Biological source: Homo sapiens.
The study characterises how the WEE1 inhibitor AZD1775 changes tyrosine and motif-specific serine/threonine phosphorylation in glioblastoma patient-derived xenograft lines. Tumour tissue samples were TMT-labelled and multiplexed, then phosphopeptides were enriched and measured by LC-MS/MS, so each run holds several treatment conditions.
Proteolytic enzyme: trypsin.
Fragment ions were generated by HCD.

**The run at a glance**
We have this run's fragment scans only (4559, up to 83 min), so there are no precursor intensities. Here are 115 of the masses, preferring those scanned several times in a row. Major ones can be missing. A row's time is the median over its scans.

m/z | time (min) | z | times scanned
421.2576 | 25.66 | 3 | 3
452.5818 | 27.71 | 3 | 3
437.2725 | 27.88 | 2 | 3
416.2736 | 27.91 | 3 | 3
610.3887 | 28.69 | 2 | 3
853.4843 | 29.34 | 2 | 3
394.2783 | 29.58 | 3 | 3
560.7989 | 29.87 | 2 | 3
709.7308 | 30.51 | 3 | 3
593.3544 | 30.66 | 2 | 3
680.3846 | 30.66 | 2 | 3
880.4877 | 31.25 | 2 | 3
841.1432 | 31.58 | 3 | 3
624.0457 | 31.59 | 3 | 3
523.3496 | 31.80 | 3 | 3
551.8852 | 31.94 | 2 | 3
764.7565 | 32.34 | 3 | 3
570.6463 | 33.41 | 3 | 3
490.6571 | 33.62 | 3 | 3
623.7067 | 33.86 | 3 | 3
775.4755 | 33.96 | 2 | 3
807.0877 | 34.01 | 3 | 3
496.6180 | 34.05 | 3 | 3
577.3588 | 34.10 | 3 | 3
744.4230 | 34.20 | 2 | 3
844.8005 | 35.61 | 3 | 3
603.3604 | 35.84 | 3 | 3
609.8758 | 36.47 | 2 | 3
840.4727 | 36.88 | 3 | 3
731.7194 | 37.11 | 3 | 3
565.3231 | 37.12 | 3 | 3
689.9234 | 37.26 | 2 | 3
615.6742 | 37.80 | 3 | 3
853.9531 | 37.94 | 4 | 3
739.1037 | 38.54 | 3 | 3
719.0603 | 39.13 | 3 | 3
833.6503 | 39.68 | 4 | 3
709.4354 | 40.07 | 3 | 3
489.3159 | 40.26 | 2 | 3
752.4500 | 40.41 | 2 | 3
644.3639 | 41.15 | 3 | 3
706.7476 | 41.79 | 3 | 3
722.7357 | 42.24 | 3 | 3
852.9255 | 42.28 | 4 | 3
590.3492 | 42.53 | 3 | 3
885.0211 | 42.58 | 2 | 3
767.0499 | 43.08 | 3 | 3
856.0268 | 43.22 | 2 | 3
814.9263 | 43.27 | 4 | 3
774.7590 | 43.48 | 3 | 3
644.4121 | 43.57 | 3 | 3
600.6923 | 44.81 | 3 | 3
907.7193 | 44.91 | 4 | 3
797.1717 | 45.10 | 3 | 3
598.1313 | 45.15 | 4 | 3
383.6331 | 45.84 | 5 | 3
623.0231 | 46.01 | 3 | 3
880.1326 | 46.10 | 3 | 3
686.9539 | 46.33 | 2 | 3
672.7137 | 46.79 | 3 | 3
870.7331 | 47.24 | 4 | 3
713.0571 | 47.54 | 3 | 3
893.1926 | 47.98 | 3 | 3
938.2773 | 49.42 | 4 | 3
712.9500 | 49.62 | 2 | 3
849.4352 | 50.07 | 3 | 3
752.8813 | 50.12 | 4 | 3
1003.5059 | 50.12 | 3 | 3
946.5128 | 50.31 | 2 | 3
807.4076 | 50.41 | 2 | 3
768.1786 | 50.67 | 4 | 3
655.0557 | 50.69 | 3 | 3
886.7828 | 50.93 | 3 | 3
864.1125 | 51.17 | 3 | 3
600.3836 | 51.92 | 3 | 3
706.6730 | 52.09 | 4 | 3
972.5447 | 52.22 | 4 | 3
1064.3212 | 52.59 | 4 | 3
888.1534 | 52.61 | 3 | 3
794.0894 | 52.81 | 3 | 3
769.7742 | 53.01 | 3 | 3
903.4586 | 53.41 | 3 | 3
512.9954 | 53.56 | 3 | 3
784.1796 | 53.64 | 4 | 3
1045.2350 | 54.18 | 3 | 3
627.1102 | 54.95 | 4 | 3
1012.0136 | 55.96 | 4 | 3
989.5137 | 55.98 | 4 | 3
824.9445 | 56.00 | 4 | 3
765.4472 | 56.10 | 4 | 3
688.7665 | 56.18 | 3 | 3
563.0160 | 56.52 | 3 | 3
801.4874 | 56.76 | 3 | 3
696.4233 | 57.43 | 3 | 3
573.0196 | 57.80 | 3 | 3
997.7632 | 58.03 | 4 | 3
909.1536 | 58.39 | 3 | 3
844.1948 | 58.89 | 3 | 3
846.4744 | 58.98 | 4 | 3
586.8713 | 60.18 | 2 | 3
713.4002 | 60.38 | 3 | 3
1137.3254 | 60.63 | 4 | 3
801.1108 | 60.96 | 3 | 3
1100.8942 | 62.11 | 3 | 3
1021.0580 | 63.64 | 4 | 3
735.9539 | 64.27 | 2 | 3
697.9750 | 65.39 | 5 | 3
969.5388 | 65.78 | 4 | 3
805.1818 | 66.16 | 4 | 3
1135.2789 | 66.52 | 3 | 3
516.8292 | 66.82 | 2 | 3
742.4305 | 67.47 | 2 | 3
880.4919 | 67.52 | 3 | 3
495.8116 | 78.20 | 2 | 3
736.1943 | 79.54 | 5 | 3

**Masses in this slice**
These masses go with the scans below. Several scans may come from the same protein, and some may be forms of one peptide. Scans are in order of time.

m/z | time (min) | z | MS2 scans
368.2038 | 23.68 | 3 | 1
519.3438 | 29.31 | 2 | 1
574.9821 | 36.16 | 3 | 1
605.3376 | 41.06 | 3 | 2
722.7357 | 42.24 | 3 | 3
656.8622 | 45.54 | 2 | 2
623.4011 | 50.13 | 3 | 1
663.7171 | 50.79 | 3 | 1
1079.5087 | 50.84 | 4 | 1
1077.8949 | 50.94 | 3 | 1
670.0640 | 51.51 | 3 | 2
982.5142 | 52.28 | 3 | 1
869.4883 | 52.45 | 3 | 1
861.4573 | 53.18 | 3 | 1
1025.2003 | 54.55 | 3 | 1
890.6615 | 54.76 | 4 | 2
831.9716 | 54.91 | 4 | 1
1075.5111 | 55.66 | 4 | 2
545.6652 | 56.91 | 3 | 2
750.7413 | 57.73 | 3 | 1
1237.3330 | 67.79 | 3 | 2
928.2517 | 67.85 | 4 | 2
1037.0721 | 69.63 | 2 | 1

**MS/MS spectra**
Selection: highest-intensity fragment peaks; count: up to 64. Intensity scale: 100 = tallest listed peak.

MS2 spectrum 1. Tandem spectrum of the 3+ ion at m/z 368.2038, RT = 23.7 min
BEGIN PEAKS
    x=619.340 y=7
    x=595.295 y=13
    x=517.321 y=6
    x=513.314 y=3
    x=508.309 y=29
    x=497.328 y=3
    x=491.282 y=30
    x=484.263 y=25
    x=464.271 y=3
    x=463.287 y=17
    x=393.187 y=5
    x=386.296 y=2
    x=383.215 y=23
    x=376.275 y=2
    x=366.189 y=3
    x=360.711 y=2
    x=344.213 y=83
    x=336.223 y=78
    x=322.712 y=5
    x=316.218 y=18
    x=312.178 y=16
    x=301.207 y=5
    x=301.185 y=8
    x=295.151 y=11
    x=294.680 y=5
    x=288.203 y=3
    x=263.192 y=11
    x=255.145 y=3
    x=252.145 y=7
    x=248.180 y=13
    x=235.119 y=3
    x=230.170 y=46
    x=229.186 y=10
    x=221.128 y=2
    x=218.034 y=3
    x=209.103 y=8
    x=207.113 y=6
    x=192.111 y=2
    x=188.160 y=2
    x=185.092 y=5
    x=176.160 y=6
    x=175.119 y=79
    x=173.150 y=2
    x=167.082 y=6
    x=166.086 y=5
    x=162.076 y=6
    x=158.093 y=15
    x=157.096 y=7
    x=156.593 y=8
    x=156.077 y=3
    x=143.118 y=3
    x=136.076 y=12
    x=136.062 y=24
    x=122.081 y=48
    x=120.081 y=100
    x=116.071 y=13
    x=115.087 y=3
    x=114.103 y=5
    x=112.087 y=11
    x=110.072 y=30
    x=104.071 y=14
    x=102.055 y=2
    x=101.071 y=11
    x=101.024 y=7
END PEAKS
Best candidate: (tmt)-NFQTAHR
Est. probability: 98%
From: PC4 and SFRS1-interacting protein (PSIP1, O75475)
Marked peaks: 101.071: imm(Q), 110.072: imm(H), 112.087: imm(R-NH3), 120.081: imm(F), 156.593: y2²⁺, 158.093: y1-NH3, 175.119: y1, 192.111: y3²⁺, 209.103: int(AH), 230.170: whole tag, 295.151: y2-NH3, 312.178: y2, 316.218: a1, 344.213: b1, 366.189: y3-NH3, 383.215: y3, 463.287: a2, 484.263: y4, 491.282: b2, 595.295: y5-NH3, 619.340: b3

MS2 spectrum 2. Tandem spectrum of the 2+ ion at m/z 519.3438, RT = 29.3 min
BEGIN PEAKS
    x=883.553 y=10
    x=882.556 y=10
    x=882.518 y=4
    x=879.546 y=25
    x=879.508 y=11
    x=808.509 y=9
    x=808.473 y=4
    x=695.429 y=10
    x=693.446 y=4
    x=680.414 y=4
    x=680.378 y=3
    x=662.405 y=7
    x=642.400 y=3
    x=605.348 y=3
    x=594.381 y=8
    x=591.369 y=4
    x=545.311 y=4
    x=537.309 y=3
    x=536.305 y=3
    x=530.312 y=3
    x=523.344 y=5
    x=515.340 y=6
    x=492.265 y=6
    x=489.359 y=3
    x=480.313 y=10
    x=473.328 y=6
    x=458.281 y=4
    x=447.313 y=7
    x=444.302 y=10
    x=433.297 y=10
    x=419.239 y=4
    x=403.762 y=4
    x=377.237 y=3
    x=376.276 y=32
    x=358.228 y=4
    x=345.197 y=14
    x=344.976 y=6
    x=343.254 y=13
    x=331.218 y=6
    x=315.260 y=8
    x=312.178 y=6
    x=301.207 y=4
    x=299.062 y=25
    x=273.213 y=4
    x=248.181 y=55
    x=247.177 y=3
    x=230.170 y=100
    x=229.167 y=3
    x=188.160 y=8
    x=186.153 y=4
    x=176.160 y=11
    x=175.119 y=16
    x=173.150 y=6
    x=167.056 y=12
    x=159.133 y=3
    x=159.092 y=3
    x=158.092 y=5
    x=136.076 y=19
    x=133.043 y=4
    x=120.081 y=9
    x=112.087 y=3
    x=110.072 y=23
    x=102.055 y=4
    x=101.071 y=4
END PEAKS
Best candidate: unassigned

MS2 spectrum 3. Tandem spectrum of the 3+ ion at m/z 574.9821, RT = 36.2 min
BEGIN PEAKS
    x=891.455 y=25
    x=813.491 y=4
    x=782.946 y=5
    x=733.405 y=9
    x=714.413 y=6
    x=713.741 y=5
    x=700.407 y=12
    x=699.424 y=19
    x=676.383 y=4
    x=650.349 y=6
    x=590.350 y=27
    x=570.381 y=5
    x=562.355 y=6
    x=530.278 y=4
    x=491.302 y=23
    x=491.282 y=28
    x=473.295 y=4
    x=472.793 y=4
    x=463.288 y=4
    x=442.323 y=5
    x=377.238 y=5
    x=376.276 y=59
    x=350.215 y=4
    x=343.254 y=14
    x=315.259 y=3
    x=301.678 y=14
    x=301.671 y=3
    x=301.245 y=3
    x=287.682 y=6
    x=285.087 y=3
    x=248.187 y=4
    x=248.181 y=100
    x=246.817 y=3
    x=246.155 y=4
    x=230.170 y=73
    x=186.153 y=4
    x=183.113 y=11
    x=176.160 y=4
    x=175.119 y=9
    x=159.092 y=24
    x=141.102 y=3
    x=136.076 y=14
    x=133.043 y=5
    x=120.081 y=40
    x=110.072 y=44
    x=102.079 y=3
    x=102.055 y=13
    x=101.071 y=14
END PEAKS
Best candidate: (tmt)-FNVWDVGGQDK(tmt)
Est. probability: 99%
From: ADP-ribosylation factor 6 (ARF6, P62330)
Marked peaks: 101.071: imm(Q), 120.081: imm(F), 159.092: imm(W), 230.170: whole tag, 246.155: y2²⁺, 301.671: y3-NH3²⁺, 376.276: y1, 377.238: b1, 463.288: a2, 473.295: y2-H2O, 491.282: b2, 491.302: y2, 562.355: a3, 590.350: b3, 676.383: y4, 733.405: y5, 891.455: b5

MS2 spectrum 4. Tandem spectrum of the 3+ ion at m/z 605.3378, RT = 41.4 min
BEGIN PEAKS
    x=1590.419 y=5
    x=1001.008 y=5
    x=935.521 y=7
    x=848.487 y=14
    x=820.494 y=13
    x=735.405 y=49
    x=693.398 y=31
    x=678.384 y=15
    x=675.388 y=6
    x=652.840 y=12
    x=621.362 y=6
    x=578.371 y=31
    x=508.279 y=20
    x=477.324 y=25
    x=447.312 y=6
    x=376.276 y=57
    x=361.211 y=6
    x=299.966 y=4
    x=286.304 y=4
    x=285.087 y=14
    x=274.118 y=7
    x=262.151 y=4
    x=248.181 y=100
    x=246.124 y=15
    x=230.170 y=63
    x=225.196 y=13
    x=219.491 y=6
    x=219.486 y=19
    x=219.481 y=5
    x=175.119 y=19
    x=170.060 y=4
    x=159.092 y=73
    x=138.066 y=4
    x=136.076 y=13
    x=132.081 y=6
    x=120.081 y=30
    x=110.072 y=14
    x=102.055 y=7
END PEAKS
Best candidate: (tmt)-MFIGGLSWDTTK(tmt)
Est. probability: 99%
From: Heterogeneous nuclear ribonucleoprotein D0 (HNRNPD, Q14103)
Marked peaks: 120.081: imm(F), 159.092: imm(W), 230.170: whole tag, 246.124: int(SW-CO), 274.118: int(SW), 361.211: b1, 376.276: y1, 477.324: y2, 508.279: b2, 578.371: y3, 621.362: b3, 675.388: y4-H2O, 678.384: b4, 693.398: y4, 735.405: b5, 820.494: a6, 848.487: b6, 935.521: b7

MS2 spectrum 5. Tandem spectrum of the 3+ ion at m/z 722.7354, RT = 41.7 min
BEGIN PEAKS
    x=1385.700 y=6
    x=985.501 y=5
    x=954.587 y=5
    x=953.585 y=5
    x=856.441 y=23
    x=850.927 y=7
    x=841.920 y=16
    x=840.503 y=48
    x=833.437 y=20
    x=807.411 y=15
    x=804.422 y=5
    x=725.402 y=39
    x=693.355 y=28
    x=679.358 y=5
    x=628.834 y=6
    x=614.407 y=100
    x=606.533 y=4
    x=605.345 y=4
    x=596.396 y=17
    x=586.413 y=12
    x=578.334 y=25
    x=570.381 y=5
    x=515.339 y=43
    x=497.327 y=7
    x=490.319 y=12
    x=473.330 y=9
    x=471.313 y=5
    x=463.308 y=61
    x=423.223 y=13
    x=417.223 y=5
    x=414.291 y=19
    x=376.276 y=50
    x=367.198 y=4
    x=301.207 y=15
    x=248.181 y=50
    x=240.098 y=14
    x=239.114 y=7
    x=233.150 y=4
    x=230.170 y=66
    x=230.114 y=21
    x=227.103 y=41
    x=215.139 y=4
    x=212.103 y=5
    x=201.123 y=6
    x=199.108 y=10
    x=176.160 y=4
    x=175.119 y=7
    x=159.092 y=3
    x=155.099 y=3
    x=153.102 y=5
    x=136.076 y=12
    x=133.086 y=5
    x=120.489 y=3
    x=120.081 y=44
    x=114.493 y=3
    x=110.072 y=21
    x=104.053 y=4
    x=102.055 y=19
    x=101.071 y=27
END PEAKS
Best candidate: (tmt)-ALTVPELTQQMFDSK(tmt)
Est. probability: 99%
From: Tubulin beta-2B chain (TUBB2B, Q9BVA1) (or a close relative)
Marked peaks: 101.071: imm(Q), 102.055: imm(E), 104.053: imm(M), 120.081: imm(F), 199.108: int(PE-CO), 201.123: int(TV), 212.103: int(TQ-H2O), 215.139: int(LT), 227.103: int(PE), 230.114: int(TQ), 230.170: whole tag, 301.207: b1, 376.276: y1, 414.291: b2, 463.308: y2, 497.327: b3-H2O, 515.339: b3, 578.334: y3, 586.413: a4, 596.396: b4-H2O, 614.407: b4, 725.402: y4, 840.503: b6, 856.441: y5, 953.585: b7, 954.587: b7 M+1

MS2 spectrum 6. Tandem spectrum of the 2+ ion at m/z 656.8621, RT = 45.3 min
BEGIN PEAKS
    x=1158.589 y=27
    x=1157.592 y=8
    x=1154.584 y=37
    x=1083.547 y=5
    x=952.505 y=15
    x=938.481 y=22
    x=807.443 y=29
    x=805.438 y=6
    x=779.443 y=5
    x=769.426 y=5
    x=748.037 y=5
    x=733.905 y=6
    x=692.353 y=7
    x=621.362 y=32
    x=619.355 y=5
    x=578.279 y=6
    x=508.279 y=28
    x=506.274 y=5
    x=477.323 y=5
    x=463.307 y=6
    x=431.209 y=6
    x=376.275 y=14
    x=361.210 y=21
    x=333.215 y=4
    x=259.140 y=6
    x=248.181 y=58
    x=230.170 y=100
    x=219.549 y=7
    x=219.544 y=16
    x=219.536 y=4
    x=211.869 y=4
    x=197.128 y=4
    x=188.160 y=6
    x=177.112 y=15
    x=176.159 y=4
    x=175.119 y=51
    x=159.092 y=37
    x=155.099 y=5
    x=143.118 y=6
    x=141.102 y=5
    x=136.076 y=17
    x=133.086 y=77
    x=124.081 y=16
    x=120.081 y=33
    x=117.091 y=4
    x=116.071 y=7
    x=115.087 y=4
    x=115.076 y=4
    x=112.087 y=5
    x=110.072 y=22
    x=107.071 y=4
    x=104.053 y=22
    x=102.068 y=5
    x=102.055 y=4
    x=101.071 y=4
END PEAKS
Best candidate: (tmt)-MFLWMVTR
Est. probability: 99%
From: Myosin-1 (MYH1, P12882) (or a close relative)
Marked peaks: 104.053: imm(M), 112.087: imm(R-NH3), 120.081: imm(F), 159.092: imm(W), 175.119: y1, 230.170: whole tag, 259.140: y2-NH3, 333.215: a1, 361.210: b1, 431.209: int(LWM), 506.274: y4, 508.279: b2, 578.279: int(FLWM), 621.362: b3, 692.353: y5, 779.443: a4, 805.438: y6, 807.443: b4, 938.481: b5, 952.505: y7

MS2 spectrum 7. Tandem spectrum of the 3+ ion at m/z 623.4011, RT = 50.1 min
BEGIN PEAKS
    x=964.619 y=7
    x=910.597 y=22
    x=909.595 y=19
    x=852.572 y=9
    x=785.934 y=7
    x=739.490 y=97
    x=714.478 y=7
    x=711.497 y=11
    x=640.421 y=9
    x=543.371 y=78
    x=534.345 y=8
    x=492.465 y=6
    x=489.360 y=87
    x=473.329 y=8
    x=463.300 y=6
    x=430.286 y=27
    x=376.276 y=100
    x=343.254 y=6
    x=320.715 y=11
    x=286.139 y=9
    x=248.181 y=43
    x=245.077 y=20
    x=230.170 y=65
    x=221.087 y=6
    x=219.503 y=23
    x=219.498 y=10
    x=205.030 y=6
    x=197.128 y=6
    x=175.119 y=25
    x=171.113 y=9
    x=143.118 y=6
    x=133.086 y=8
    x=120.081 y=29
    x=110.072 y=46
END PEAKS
Best candidate: (tmt)-ISLPVIGLDEILK(tmt)
Est. probability: 99%
From: Sarcoplasmic/endoplasmic reticulum calcium ATPase 1 (ATP2A1, O14983)
Marked peaks: 143.118: int(IG-CO), 171.113: int(IG), 197.128: int(PV), 230.170: whole tag, 245.077: int(DE), 286.139: int(GLD), 343.254: b1, 376.276: y1, 430.286: b2, 489.360: y2, 543.371: b3, 640.421: b4, 711.497: a5, 739.490: b5, 852.572: b6, 909.595: b7

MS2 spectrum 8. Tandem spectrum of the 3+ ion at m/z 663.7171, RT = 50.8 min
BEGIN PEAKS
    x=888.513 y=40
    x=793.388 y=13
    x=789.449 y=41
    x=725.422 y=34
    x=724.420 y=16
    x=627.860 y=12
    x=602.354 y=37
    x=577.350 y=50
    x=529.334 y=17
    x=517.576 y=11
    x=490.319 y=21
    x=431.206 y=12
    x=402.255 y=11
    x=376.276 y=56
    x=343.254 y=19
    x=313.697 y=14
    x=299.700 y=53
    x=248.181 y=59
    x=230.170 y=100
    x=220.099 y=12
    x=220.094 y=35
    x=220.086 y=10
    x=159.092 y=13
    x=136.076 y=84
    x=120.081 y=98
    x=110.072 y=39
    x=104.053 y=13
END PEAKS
Best candidate: (tmt)-IWPYVYTLFSNK(tmt)
Est. probability: 99%
From: Adenylate kinase 4, mitochondrial (AK4, P27144)
Marked peaks: 120.081: imm(F), 136.076: imm(Y), 159.092: imm(W), 230.170: whole tag, 343.254: b1, 376.276: y1, 490.319: y2, 529.334: b2, 577.350: y3, 724.420: y4, 789.449: b4, 888.513: b5

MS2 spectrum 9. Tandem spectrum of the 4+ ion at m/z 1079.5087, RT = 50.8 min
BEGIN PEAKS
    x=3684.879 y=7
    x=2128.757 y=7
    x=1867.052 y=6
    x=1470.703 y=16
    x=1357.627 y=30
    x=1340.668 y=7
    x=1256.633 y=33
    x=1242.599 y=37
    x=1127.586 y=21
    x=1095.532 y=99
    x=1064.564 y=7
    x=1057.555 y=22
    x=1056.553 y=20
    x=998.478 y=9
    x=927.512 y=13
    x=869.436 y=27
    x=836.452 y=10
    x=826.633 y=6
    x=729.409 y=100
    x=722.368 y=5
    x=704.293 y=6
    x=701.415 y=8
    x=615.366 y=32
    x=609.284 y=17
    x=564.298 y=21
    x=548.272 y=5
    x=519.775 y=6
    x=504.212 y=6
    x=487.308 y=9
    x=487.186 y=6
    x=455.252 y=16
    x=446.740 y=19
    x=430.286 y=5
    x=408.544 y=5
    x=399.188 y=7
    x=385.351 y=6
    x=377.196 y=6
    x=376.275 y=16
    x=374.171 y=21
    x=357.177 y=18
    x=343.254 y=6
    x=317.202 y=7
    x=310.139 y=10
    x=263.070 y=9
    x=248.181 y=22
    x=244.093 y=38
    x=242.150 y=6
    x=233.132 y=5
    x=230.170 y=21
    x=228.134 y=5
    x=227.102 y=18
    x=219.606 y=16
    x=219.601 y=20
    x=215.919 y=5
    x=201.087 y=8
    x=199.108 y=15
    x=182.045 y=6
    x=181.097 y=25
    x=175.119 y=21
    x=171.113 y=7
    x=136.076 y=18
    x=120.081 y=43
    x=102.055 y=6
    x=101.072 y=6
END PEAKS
Best candidate: (tmt)-SLGQNPTEAELQDM(ox)INEVDADGNGTIDFPEFLTMMAR
Est. probability: 99%
From: Calmodulin-1 (CALM1, P0DP23)
Marked peaks: 101.072: imm(Q), 102.055: imm(E), 120.081: imm(F), 171.113: int(LG), 175.119: y1, 181.097: int(PT-H2O), 199.108: int(PT), 201.087: int(EA), 227.102: int(PE), 228.134: int(IN), 230.170: whole tag, 242.150: int(LQ), 244.093: int(QD), 263.070: int(DM(ox)), 317.202: b1, 357.177: int(LQD), 374.171: int(FPE), 377.196: y3, 399.188: int(PTEA), 430.286: b2, 487.308: b3, 504.212: int(LQDM(ox)), 548.272: y9²⁺, 609.284: y5, 615.366: b4, 701.415: a5, 722.368: y6, 729.409: b5, 869.436: y7, 927.512: b7, 998.478: y8, 1056.553: b8, 1057.555: b8 M+1, 1095.532: y9, 1127.586: b9, 1242.599: y10, 1256.633: b10, 1357.627: y11, 1470.703: y12

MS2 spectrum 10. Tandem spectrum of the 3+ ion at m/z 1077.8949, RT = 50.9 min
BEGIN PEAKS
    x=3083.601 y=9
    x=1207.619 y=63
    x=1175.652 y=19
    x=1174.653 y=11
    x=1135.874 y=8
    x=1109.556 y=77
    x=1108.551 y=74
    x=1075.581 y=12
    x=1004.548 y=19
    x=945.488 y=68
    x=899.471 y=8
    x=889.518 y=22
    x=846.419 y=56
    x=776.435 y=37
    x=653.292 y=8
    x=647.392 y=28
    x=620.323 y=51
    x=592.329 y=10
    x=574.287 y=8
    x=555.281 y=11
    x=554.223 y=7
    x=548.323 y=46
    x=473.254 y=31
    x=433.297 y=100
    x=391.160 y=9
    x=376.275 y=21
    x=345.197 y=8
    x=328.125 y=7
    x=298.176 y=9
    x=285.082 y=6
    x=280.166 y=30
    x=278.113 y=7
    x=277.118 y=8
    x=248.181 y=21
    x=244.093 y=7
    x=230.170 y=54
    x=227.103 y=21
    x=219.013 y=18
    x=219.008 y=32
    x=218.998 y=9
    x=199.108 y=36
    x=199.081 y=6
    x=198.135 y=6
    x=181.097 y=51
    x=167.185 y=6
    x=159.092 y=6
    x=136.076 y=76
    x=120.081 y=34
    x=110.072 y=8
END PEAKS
Best candidate: (tmt)-DQFPEVYVPTVFENYVADIEVDGK(tmt)
Est. probability: 99%
From: Transforming protein RhoA (RHOA, P61586)
Marked peaks: 120.081: imm(F), 136.076: imm(Y), 181.097: int(PT-H2O), 199.108: int(PT), 227.103: int(PE), 230.170: whole tag, 244.093: int(EN), 277.118: int(FE), 278.113: int(NY), 280.166: int(VPT-H2O), 298.176: int(VPT), 345.197: b1, 376.275: y1, 391.160: int(FEN), 433.297: y2, 473.254: b2, 548.323: y3, 554.223: int(FENY), 574.287: int(PTVFE), 592.329: a3, 620.323: b3, 647.392: y4, 776.435: y5, 846.419: b5, 889.518: y6, 945.488: b6, 1004.548: y7, 1075.581: y8, 1108.551: b7, 1109.556: b7 M+1, 1174.653: y9, 1207.619: b8

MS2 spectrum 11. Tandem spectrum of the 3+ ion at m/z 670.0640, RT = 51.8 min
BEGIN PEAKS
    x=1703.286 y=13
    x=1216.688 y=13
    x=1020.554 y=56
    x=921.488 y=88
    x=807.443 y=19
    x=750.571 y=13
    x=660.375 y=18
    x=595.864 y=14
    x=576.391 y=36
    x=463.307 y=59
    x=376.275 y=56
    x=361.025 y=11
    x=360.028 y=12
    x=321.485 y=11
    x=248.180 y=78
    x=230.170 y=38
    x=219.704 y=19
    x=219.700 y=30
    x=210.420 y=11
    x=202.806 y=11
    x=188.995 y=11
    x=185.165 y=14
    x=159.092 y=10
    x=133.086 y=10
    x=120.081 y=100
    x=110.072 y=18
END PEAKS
Best candidate: (tmt)-LTTDFNVIVEALSK(tmt)
Est. probability: 99%
From: Lupus La protein (SSB, P05455)
Marked peaks: 120.081: imm(F), 230.170: whole tag, 376.275: y1, 463.307: y2, 576.391: y3, 660.375: b4, 807.443: b5, 921.488: b6, 1020.554: b7

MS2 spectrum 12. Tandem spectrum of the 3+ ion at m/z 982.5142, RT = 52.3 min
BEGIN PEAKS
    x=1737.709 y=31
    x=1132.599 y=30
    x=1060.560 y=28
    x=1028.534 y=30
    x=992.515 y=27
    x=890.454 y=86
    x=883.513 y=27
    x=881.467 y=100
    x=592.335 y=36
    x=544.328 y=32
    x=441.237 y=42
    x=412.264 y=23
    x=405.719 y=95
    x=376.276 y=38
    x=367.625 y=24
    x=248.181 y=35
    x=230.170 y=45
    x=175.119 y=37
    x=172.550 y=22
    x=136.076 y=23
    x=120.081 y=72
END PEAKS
Best candidate: (tmt)-HSQDLAFLSMLNDIAAVPATAMPFR
Est. probability: 90%
From: Fatty acid synthase (FASN, P49327)
Marked peaks: 120.081: imm(F), 175.119: y1, 230.170: whole tag, 405.719: b5²⁺, 441.237: b6²⁺, 881.467: b6, 890.454: y8, 1028.534: b7, 1060.560: y10

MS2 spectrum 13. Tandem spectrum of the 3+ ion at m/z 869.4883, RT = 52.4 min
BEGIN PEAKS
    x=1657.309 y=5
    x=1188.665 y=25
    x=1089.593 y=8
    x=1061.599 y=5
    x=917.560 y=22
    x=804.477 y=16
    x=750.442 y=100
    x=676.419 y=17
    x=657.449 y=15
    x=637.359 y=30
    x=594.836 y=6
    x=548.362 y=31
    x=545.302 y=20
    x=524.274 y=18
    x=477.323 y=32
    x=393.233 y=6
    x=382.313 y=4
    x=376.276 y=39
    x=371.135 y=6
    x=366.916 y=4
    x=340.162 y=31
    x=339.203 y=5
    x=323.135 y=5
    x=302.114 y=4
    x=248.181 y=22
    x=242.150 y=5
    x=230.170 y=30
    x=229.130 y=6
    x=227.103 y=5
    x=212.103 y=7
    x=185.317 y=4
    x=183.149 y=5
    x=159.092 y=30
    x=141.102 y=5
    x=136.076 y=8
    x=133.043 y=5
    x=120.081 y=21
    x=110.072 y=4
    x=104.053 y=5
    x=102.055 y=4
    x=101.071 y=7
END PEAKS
Best candidate: (tmt)-YMLLPNQVWDSIIQQATK(tmt)
Est. probability: 99%
From: Exportin-1 (XPO1, O14980)
Marked peaks: 101.071: imm(Q), 104.053: imm(M), 136.076: imm(Y), 159.092: imm(W), 212.103: int(PN), 230.170: whole tag, 242.150: int(IQ), 302.114: int(WD), 340.162: int(PNQ), 376.276: y1, 393.233: b1, 477.323: y2, 524.274: b2, 548.362: y3, 637.359: b3, 676.419: y4, 750.442: b4, 804.477: y5, 917.560: y6, 1061.599: a7, 1089.593: b7, 1188.665: b8

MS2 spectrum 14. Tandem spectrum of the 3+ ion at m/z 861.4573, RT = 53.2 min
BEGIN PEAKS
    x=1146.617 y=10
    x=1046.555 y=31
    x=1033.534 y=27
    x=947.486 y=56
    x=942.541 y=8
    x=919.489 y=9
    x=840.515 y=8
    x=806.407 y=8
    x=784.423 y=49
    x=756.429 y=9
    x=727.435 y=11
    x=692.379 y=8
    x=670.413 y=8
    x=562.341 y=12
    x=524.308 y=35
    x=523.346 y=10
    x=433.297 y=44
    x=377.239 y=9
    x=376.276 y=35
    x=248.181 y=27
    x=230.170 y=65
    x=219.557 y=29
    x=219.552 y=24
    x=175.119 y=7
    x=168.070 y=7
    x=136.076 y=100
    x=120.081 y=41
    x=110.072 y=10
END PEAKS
Best candidate: (tmt)-FFPYYVYNIIGGLDEEGK(tmt)
Est. probability: 99%
From: Proteasome subunit beta type-1 (PSMB1, P20618)
Marked peaks: 120.081: imm(F), 136.076: imm(Y), 230.170: whole tag, 376.276: y1, 377.239: b1, 433.297: y2, 524.308: b2, 562.341: y3, 756.429: a4, 784.423: b4, 806.407: y5, 919.489: y6, 947.486: b5, 1033.534: y8, 1046.555: b6, 1146.617: y9

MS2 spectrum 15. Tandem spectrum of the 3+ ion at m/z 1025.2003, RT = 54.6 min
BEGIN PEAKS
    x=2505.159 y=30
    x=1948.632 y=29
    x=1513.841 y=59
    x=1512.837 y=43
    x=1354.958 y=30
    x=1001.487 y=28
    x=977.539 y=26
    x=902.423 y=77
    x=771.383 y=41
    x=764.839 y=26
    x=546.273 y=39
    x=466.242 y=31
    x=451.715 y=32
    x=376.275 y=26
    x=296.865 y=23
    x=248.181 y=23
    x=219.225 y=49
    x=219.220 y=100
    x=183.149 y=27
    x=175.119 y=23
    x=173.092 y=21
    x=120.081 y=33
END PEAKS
Best candidate: (tmt)-SNDPQMVAENFVPPLLDAVLIDYQR
Est. probability: 90%
From: Exportin-1 (XPO1, O14980)
Marked peaks: 120.081: imm(F), 175.119: y1, 466.242: y3, 546.273: b3, 771.383: b5, 902.423: b6, 977.539: y8, 1001.487: b7, 1512.837: y13, 1513.841: y13 M+1

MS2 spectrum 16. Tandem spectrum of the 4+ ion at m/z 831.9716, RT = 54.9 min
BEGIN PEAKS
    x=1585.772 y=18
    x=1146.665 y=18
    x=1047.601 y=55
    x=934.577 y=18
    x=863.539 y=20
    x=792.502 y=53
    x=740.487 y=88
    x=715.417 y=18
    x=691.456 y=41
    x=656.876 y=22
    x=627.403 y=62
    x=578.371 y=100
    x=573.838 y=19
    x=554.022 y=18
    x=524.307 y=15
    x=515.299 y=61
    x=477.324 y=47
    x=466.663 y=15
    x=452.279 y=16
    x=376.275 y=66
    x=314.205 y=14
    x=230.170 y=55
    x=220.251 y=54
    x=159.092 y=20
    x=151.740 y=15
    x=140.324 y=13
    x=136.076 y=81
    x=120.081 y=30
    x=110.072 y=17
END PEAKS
Best candidate: (tmt)-VIQGLYSGVTTVELDTLAAETAATLTTK(tmt)
Est. probability: 90%
From: Ribonucleoside-diphosphate reductase large subunit (RRM1, P23921)
Marked peaks: 136.076: imm(Y), 230.170: whole tag, 376.275: y1, 477.324: y2, 578.371: y3, 627.403: b4, 691.456: y4, 740.487: b5, 792.502: y5, 863.539: y6, 934.577: y7, 1047.601: b8, 1146.665: b9

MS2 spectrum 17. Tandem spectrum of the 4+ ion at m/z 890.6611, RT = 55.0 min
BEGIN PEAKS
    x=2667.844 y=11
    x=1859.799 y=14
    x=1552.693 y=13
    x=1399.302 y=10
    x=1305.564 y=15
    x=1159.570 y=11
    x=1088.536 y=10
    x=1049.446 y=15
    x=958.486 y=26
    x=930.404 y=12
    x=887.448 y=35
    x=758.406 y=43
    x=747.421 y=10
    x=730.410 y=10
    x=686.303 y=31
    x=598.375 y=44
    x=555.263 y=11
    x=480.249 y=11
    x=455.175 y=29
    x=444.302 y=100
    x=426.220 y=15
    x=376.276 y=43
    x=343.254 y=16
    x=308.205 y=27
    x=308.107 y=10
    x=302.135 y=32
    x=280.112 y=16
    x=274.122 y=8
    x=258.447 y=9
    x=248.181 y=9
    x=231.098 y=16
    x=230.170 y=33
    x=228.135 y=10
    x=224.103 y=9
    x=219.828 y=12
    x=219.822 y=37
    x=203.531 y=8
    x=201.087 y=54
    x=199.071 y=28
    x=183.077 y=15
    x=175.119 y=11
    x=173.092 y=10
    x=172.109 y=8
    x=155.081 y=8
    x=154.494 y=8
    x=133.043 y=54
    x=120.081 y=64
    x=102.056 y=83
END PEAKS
Best candidate: (tmt)-LTPGC(cam)EAEAETEAIC(cam)FFVQQFTDMEHNR
Est. probability: 90%
From: Fatty acid synthase (FASN, P49327)
Marked peaks: 102.056: imm(E), 120.081: imm(F), 133.043: imm(C(cam)), 175.119: y1, 230.170: whole tag, 302.135: int(AET), 343.254: b1, 426.220: y3, 444.302: b2, 455.175: int(C(cam)FF), 555.263: y4, 598.375: b4, 686.303: y5, 730.410: a5, 758.406: b5, 887.448: b6, 958.486: b7, 1049.446: y8, 1305.564: y10

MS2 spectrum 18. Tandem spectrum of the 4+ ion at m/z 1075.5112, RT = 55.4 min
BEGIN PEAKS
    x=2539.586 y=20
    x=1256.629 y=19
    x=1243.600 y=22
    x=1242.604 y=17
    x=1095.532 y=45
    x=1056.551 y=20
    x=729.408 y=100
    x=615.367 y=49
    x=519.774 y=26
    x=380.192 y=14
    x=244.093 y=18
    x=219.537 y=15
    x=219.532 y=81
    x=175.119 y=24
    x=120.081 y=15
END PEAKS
Relative to scan 9, this peptide measures about 15.99 Da lighter. The peaks in common include scan 9's b4, b5, b8, b10, y1, y9 and y10.
Best candidate: (tmt)-SLGQNPTEAELQDMINEVDADGNGTIDFPEFLTMMAR
Est. probability: 60%
From: Calmodulin-1 (CALM1, P0DP23), if the peptide is right
Marked peaks: 120.081: imm(F), 175.119: y1, 244.093: int(QD), 615.367: b4, 729.408: b5, 1056.551: b8, 1095.532: y9, 1242.604: y10, 1243.600: y10 M+1, 1256.629: b10

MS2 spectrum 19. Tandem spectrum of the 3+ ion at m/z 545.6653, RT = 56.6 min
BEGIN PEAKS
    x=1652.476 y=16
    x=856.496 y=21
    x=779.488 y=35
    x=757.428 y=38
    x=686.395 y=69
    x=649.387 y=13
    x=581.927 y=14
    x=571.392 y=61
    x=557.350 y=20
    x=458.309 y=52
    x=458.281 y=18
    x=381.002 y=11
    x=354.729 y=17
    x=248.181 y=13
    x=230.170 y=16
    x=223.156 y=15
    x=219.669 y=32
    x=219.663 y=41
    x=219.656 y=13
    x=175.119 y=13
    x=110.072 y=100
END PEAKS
Best candidate: (tmt)-DLVEAVAHILGIR
Est. probability: 99%
From: Fatty acid synthase (FASN, P49327)
Marked peaks: 110.072: imm(H), 175.119: y1, 230.170: whole tag, 354.729: y6²⁺, 458.281: b2, 458.309: y4, 557.350: b3, 571.392: y5, 686.395: b4, 757.428: b5, 779.488: y7, 856.496: b6

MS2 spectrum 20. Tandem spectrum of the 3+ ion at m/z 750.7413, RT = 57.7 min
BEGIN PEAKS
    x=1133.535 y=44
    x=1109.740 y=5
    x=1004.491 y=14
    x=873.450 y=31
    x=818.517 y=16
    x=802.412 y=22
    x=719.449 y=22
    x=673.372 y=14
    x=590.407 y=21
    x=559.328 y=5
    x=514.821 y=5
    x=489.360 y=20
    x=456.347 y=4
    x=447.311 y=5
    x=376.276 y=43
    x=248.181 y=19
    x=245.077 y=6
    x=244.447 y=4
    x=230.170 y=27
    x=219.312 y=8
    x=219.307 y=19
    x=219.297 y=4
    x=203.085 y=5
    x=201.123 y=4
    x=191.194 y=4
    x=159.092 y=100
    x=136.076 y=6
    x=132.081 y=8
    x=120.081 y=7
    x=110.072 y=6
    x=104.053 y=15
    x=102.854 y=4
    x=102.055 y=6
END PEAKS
Best candidate: (tmt)-GTGLDEAMEWLVETLK(tmt)
Est. probability: 99%
From: ADP-ribosylation factor-like protein 1 (ARL1, P40616)
Marked peaks: 102.055: imm(E), 104.053: imm(M), 159.092: imm(W), 203.085: int(AM), 230.170: whole tag, 245.077: int(DE), 376.276: y1, 489.360: y2, 590.407: y3, 673.372: b5, 719.449: y4, 802.412: b6, 818.517: y5, 873.450: b7, 1004.491: b8, 1133.535: b9

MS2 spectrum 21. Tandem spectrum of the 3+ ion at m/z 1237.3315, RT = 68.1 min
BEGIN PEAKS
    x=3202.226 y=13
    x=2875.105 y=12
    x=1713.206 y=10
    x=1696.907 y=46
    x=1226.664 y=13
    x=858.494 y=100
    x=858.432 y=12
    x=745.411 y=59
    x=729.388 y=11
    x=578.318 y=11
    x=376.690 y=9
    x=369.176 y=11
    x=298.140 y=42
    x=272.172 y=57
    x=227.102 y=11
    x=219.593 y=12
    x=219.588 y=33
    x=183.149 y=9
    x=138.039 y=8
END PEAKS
Best candidate: (tmt)-IC(cam)ELLPEAAINDVYLAPLLQC(cam)LIEGLSAEPR
Est. probability: 60%
From: Importin subunit beta-1 (KPNB1, Q14974), if the peptide is right
Marked peaks: 227.102: int(PE), 272.172: y2, 298.140: int(PEA), 369.176: int(PEAA), 729.388: y7, 745.411: b4, 858.432: y8, 858.494: b5, 1226.664: b9

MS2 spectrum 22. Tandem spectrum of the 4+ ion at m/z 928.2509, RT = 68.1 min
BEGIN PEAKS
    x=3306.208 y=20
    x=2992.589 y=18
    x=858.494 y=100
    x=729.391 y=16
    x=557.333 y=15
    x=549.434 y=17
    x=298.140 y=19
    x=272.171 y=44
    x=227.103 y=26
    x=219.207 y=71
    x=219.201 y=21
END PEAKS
Best candidate: (tmt)-IC(cam)ELLPEAAINDVYLAPLLQC(cam)LIEGLSAEPR
Est. probability: 60%
From: Importin subunit beta-1 (KPNB1, Q14974), if the peptide is right
Marked peaks: 227.103: int(PE), 272.171: y2, 298.140: int(PEA), 729.391: y7, 858.494: b5

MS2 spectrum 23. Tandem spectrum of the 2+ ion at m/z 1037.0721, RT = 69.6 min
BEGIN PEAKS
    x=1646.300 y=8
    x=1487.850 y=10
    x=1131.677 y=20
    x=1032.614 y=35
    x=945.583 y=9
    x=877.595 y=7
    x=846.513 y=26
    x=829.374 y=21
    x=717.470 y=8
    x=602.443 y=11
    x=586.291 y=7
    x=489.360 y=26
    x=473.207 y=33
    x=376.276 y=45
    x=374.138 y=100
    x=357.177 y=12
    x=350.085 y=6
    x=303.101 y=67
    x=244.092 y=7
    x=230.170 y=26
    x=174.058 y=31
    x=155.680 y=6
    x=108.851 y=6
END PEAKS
Best candidate: (ac)-MEAVLNELVSVEDLLK(tmt)
Est. probability: 99%
From: Mitochondrial fission 1 protein (FIS1, Q9Y3D6)
Marked peaks: 174.058: b1, 230.170: whole tag, 244.092: int(NE), 303.101: b2, 357.177: int(LNE), 374.138: b3, 376.276: y1, 473.207: b4, 489.360: y2, 586.291: b5, 602.443: y3, 717.470: y4, 829.374: b7, 846.513: y5, 945.583: y6, 1032.614: y7, 1131.677: y8, 1487.850: y11

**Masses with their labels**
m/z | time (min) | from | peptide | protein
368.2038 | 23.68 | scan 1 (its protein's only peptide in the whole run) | (tmt)-NFQTAHR | PSIP1 (rests on one peptide)
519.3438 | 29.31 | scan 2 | not assigned | -
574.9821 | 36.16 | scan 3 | (tmt)-FNVWDVGGQDK(tmt) | ARF6
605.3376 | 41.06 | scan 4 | (tmt)-MFIGGLSWDTTK(tmt) | HNRNPD
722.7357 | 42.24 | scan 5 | (tmt)-ALTVPELTQQMFDSK(tmt) | TUBB2B (or a close relative)
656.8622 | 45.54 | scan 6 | (tmt)-MFLWMVTR | MYH1 (or a close relative)
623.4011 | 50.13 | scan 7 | (tmt)-ISLPVIGLDEILK(tmt) | ATP2A1
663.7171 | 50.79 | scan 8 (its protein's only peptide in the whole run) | (tmt)-IWPYVYTLFSNK(tmt) | AK4 (rests on one peptide)
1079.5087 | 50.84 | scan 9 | (tmt)-SLGQNPTEAELQDM(ox)INEVDADGNGTIDFPEFLTMMAR | CALM1
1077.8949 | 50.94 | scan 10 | (tmt)-DQFPEVYVPTVFENYVADIEVDGK(tmt) | RHOA
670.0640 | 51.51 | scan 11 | (tmt)-LTTDFNVIVEALSK(tmt) | SSB
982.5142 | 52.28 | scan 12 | (tmt)-HSQDLAFLSMLNDIAAVPATAMPFR | FASN
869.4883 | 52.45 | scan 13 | (tmt)-YMLLPNQVWDSIIQQATK(tmt) | XPO1
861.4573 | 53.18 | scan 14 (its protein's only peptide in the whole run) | (tmt)-FFPYYVYNIIGGLDEEGK(tmt) | PSMB1 (rests on one peptide)
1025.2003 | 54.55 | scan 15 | (tmt)-SNDPQMVAENFVPPLLDAVLIDYQR | XPO1
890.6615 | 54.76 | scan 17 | (tmt)-LTPGC(cam)EAEAETEAIC(cam)FFVQQFTDMEHNR | FASN
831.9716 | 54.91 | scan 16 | (tmt)-VIQGLYSGVTTVELDTLAAETAATLTTK(tmt) | RRM1
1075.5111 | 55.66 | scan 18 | (tmt)-SLGQNPTEAELQDMINEVDADGNGTIDFPEFLTMMAR (uncertain) | CALM1, if the peptide is right
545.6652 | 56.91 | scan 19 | (tmt)-DLVEAVAHILGIR | FASN
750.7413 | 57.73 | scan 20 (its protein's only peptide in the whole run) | (tmt)-GTGLDEAMEWLVETLK(tmt) | ARL1 (rests on one peptide)
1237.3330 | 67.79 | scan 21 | (tmt)-IC(cam)ELLPEAAINDVYLAPLLQC(cam)LIEGLSAEPR (uncertain) | KPNB1, if the peptide is right
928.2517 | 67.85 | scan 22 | (tmt)-IC(cam)ELLPEAAINDVYLAPLLQC(cam)LIEGLSAEPR (uncertain) | KPNB1, if the peptide is right
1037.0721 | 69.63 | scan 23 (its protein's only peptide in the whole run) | (ac)-MEAVLNELVSVEDLLK(tmt) | FIS1 (rests on one peptide)

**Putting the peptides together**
- Scans 12, 17 and 19: 3 peptides of Fatty acid synthase (FASN, P49327). These scans cover residues 444-468, 2126-2138 and 2355-2382 of its 2511 residues.
- Scans 13 and 15: 2 peptides of Exportin-1 (XPO1, O14980). These scans cover residues 657-674 and 766-790 of its 1071 residues.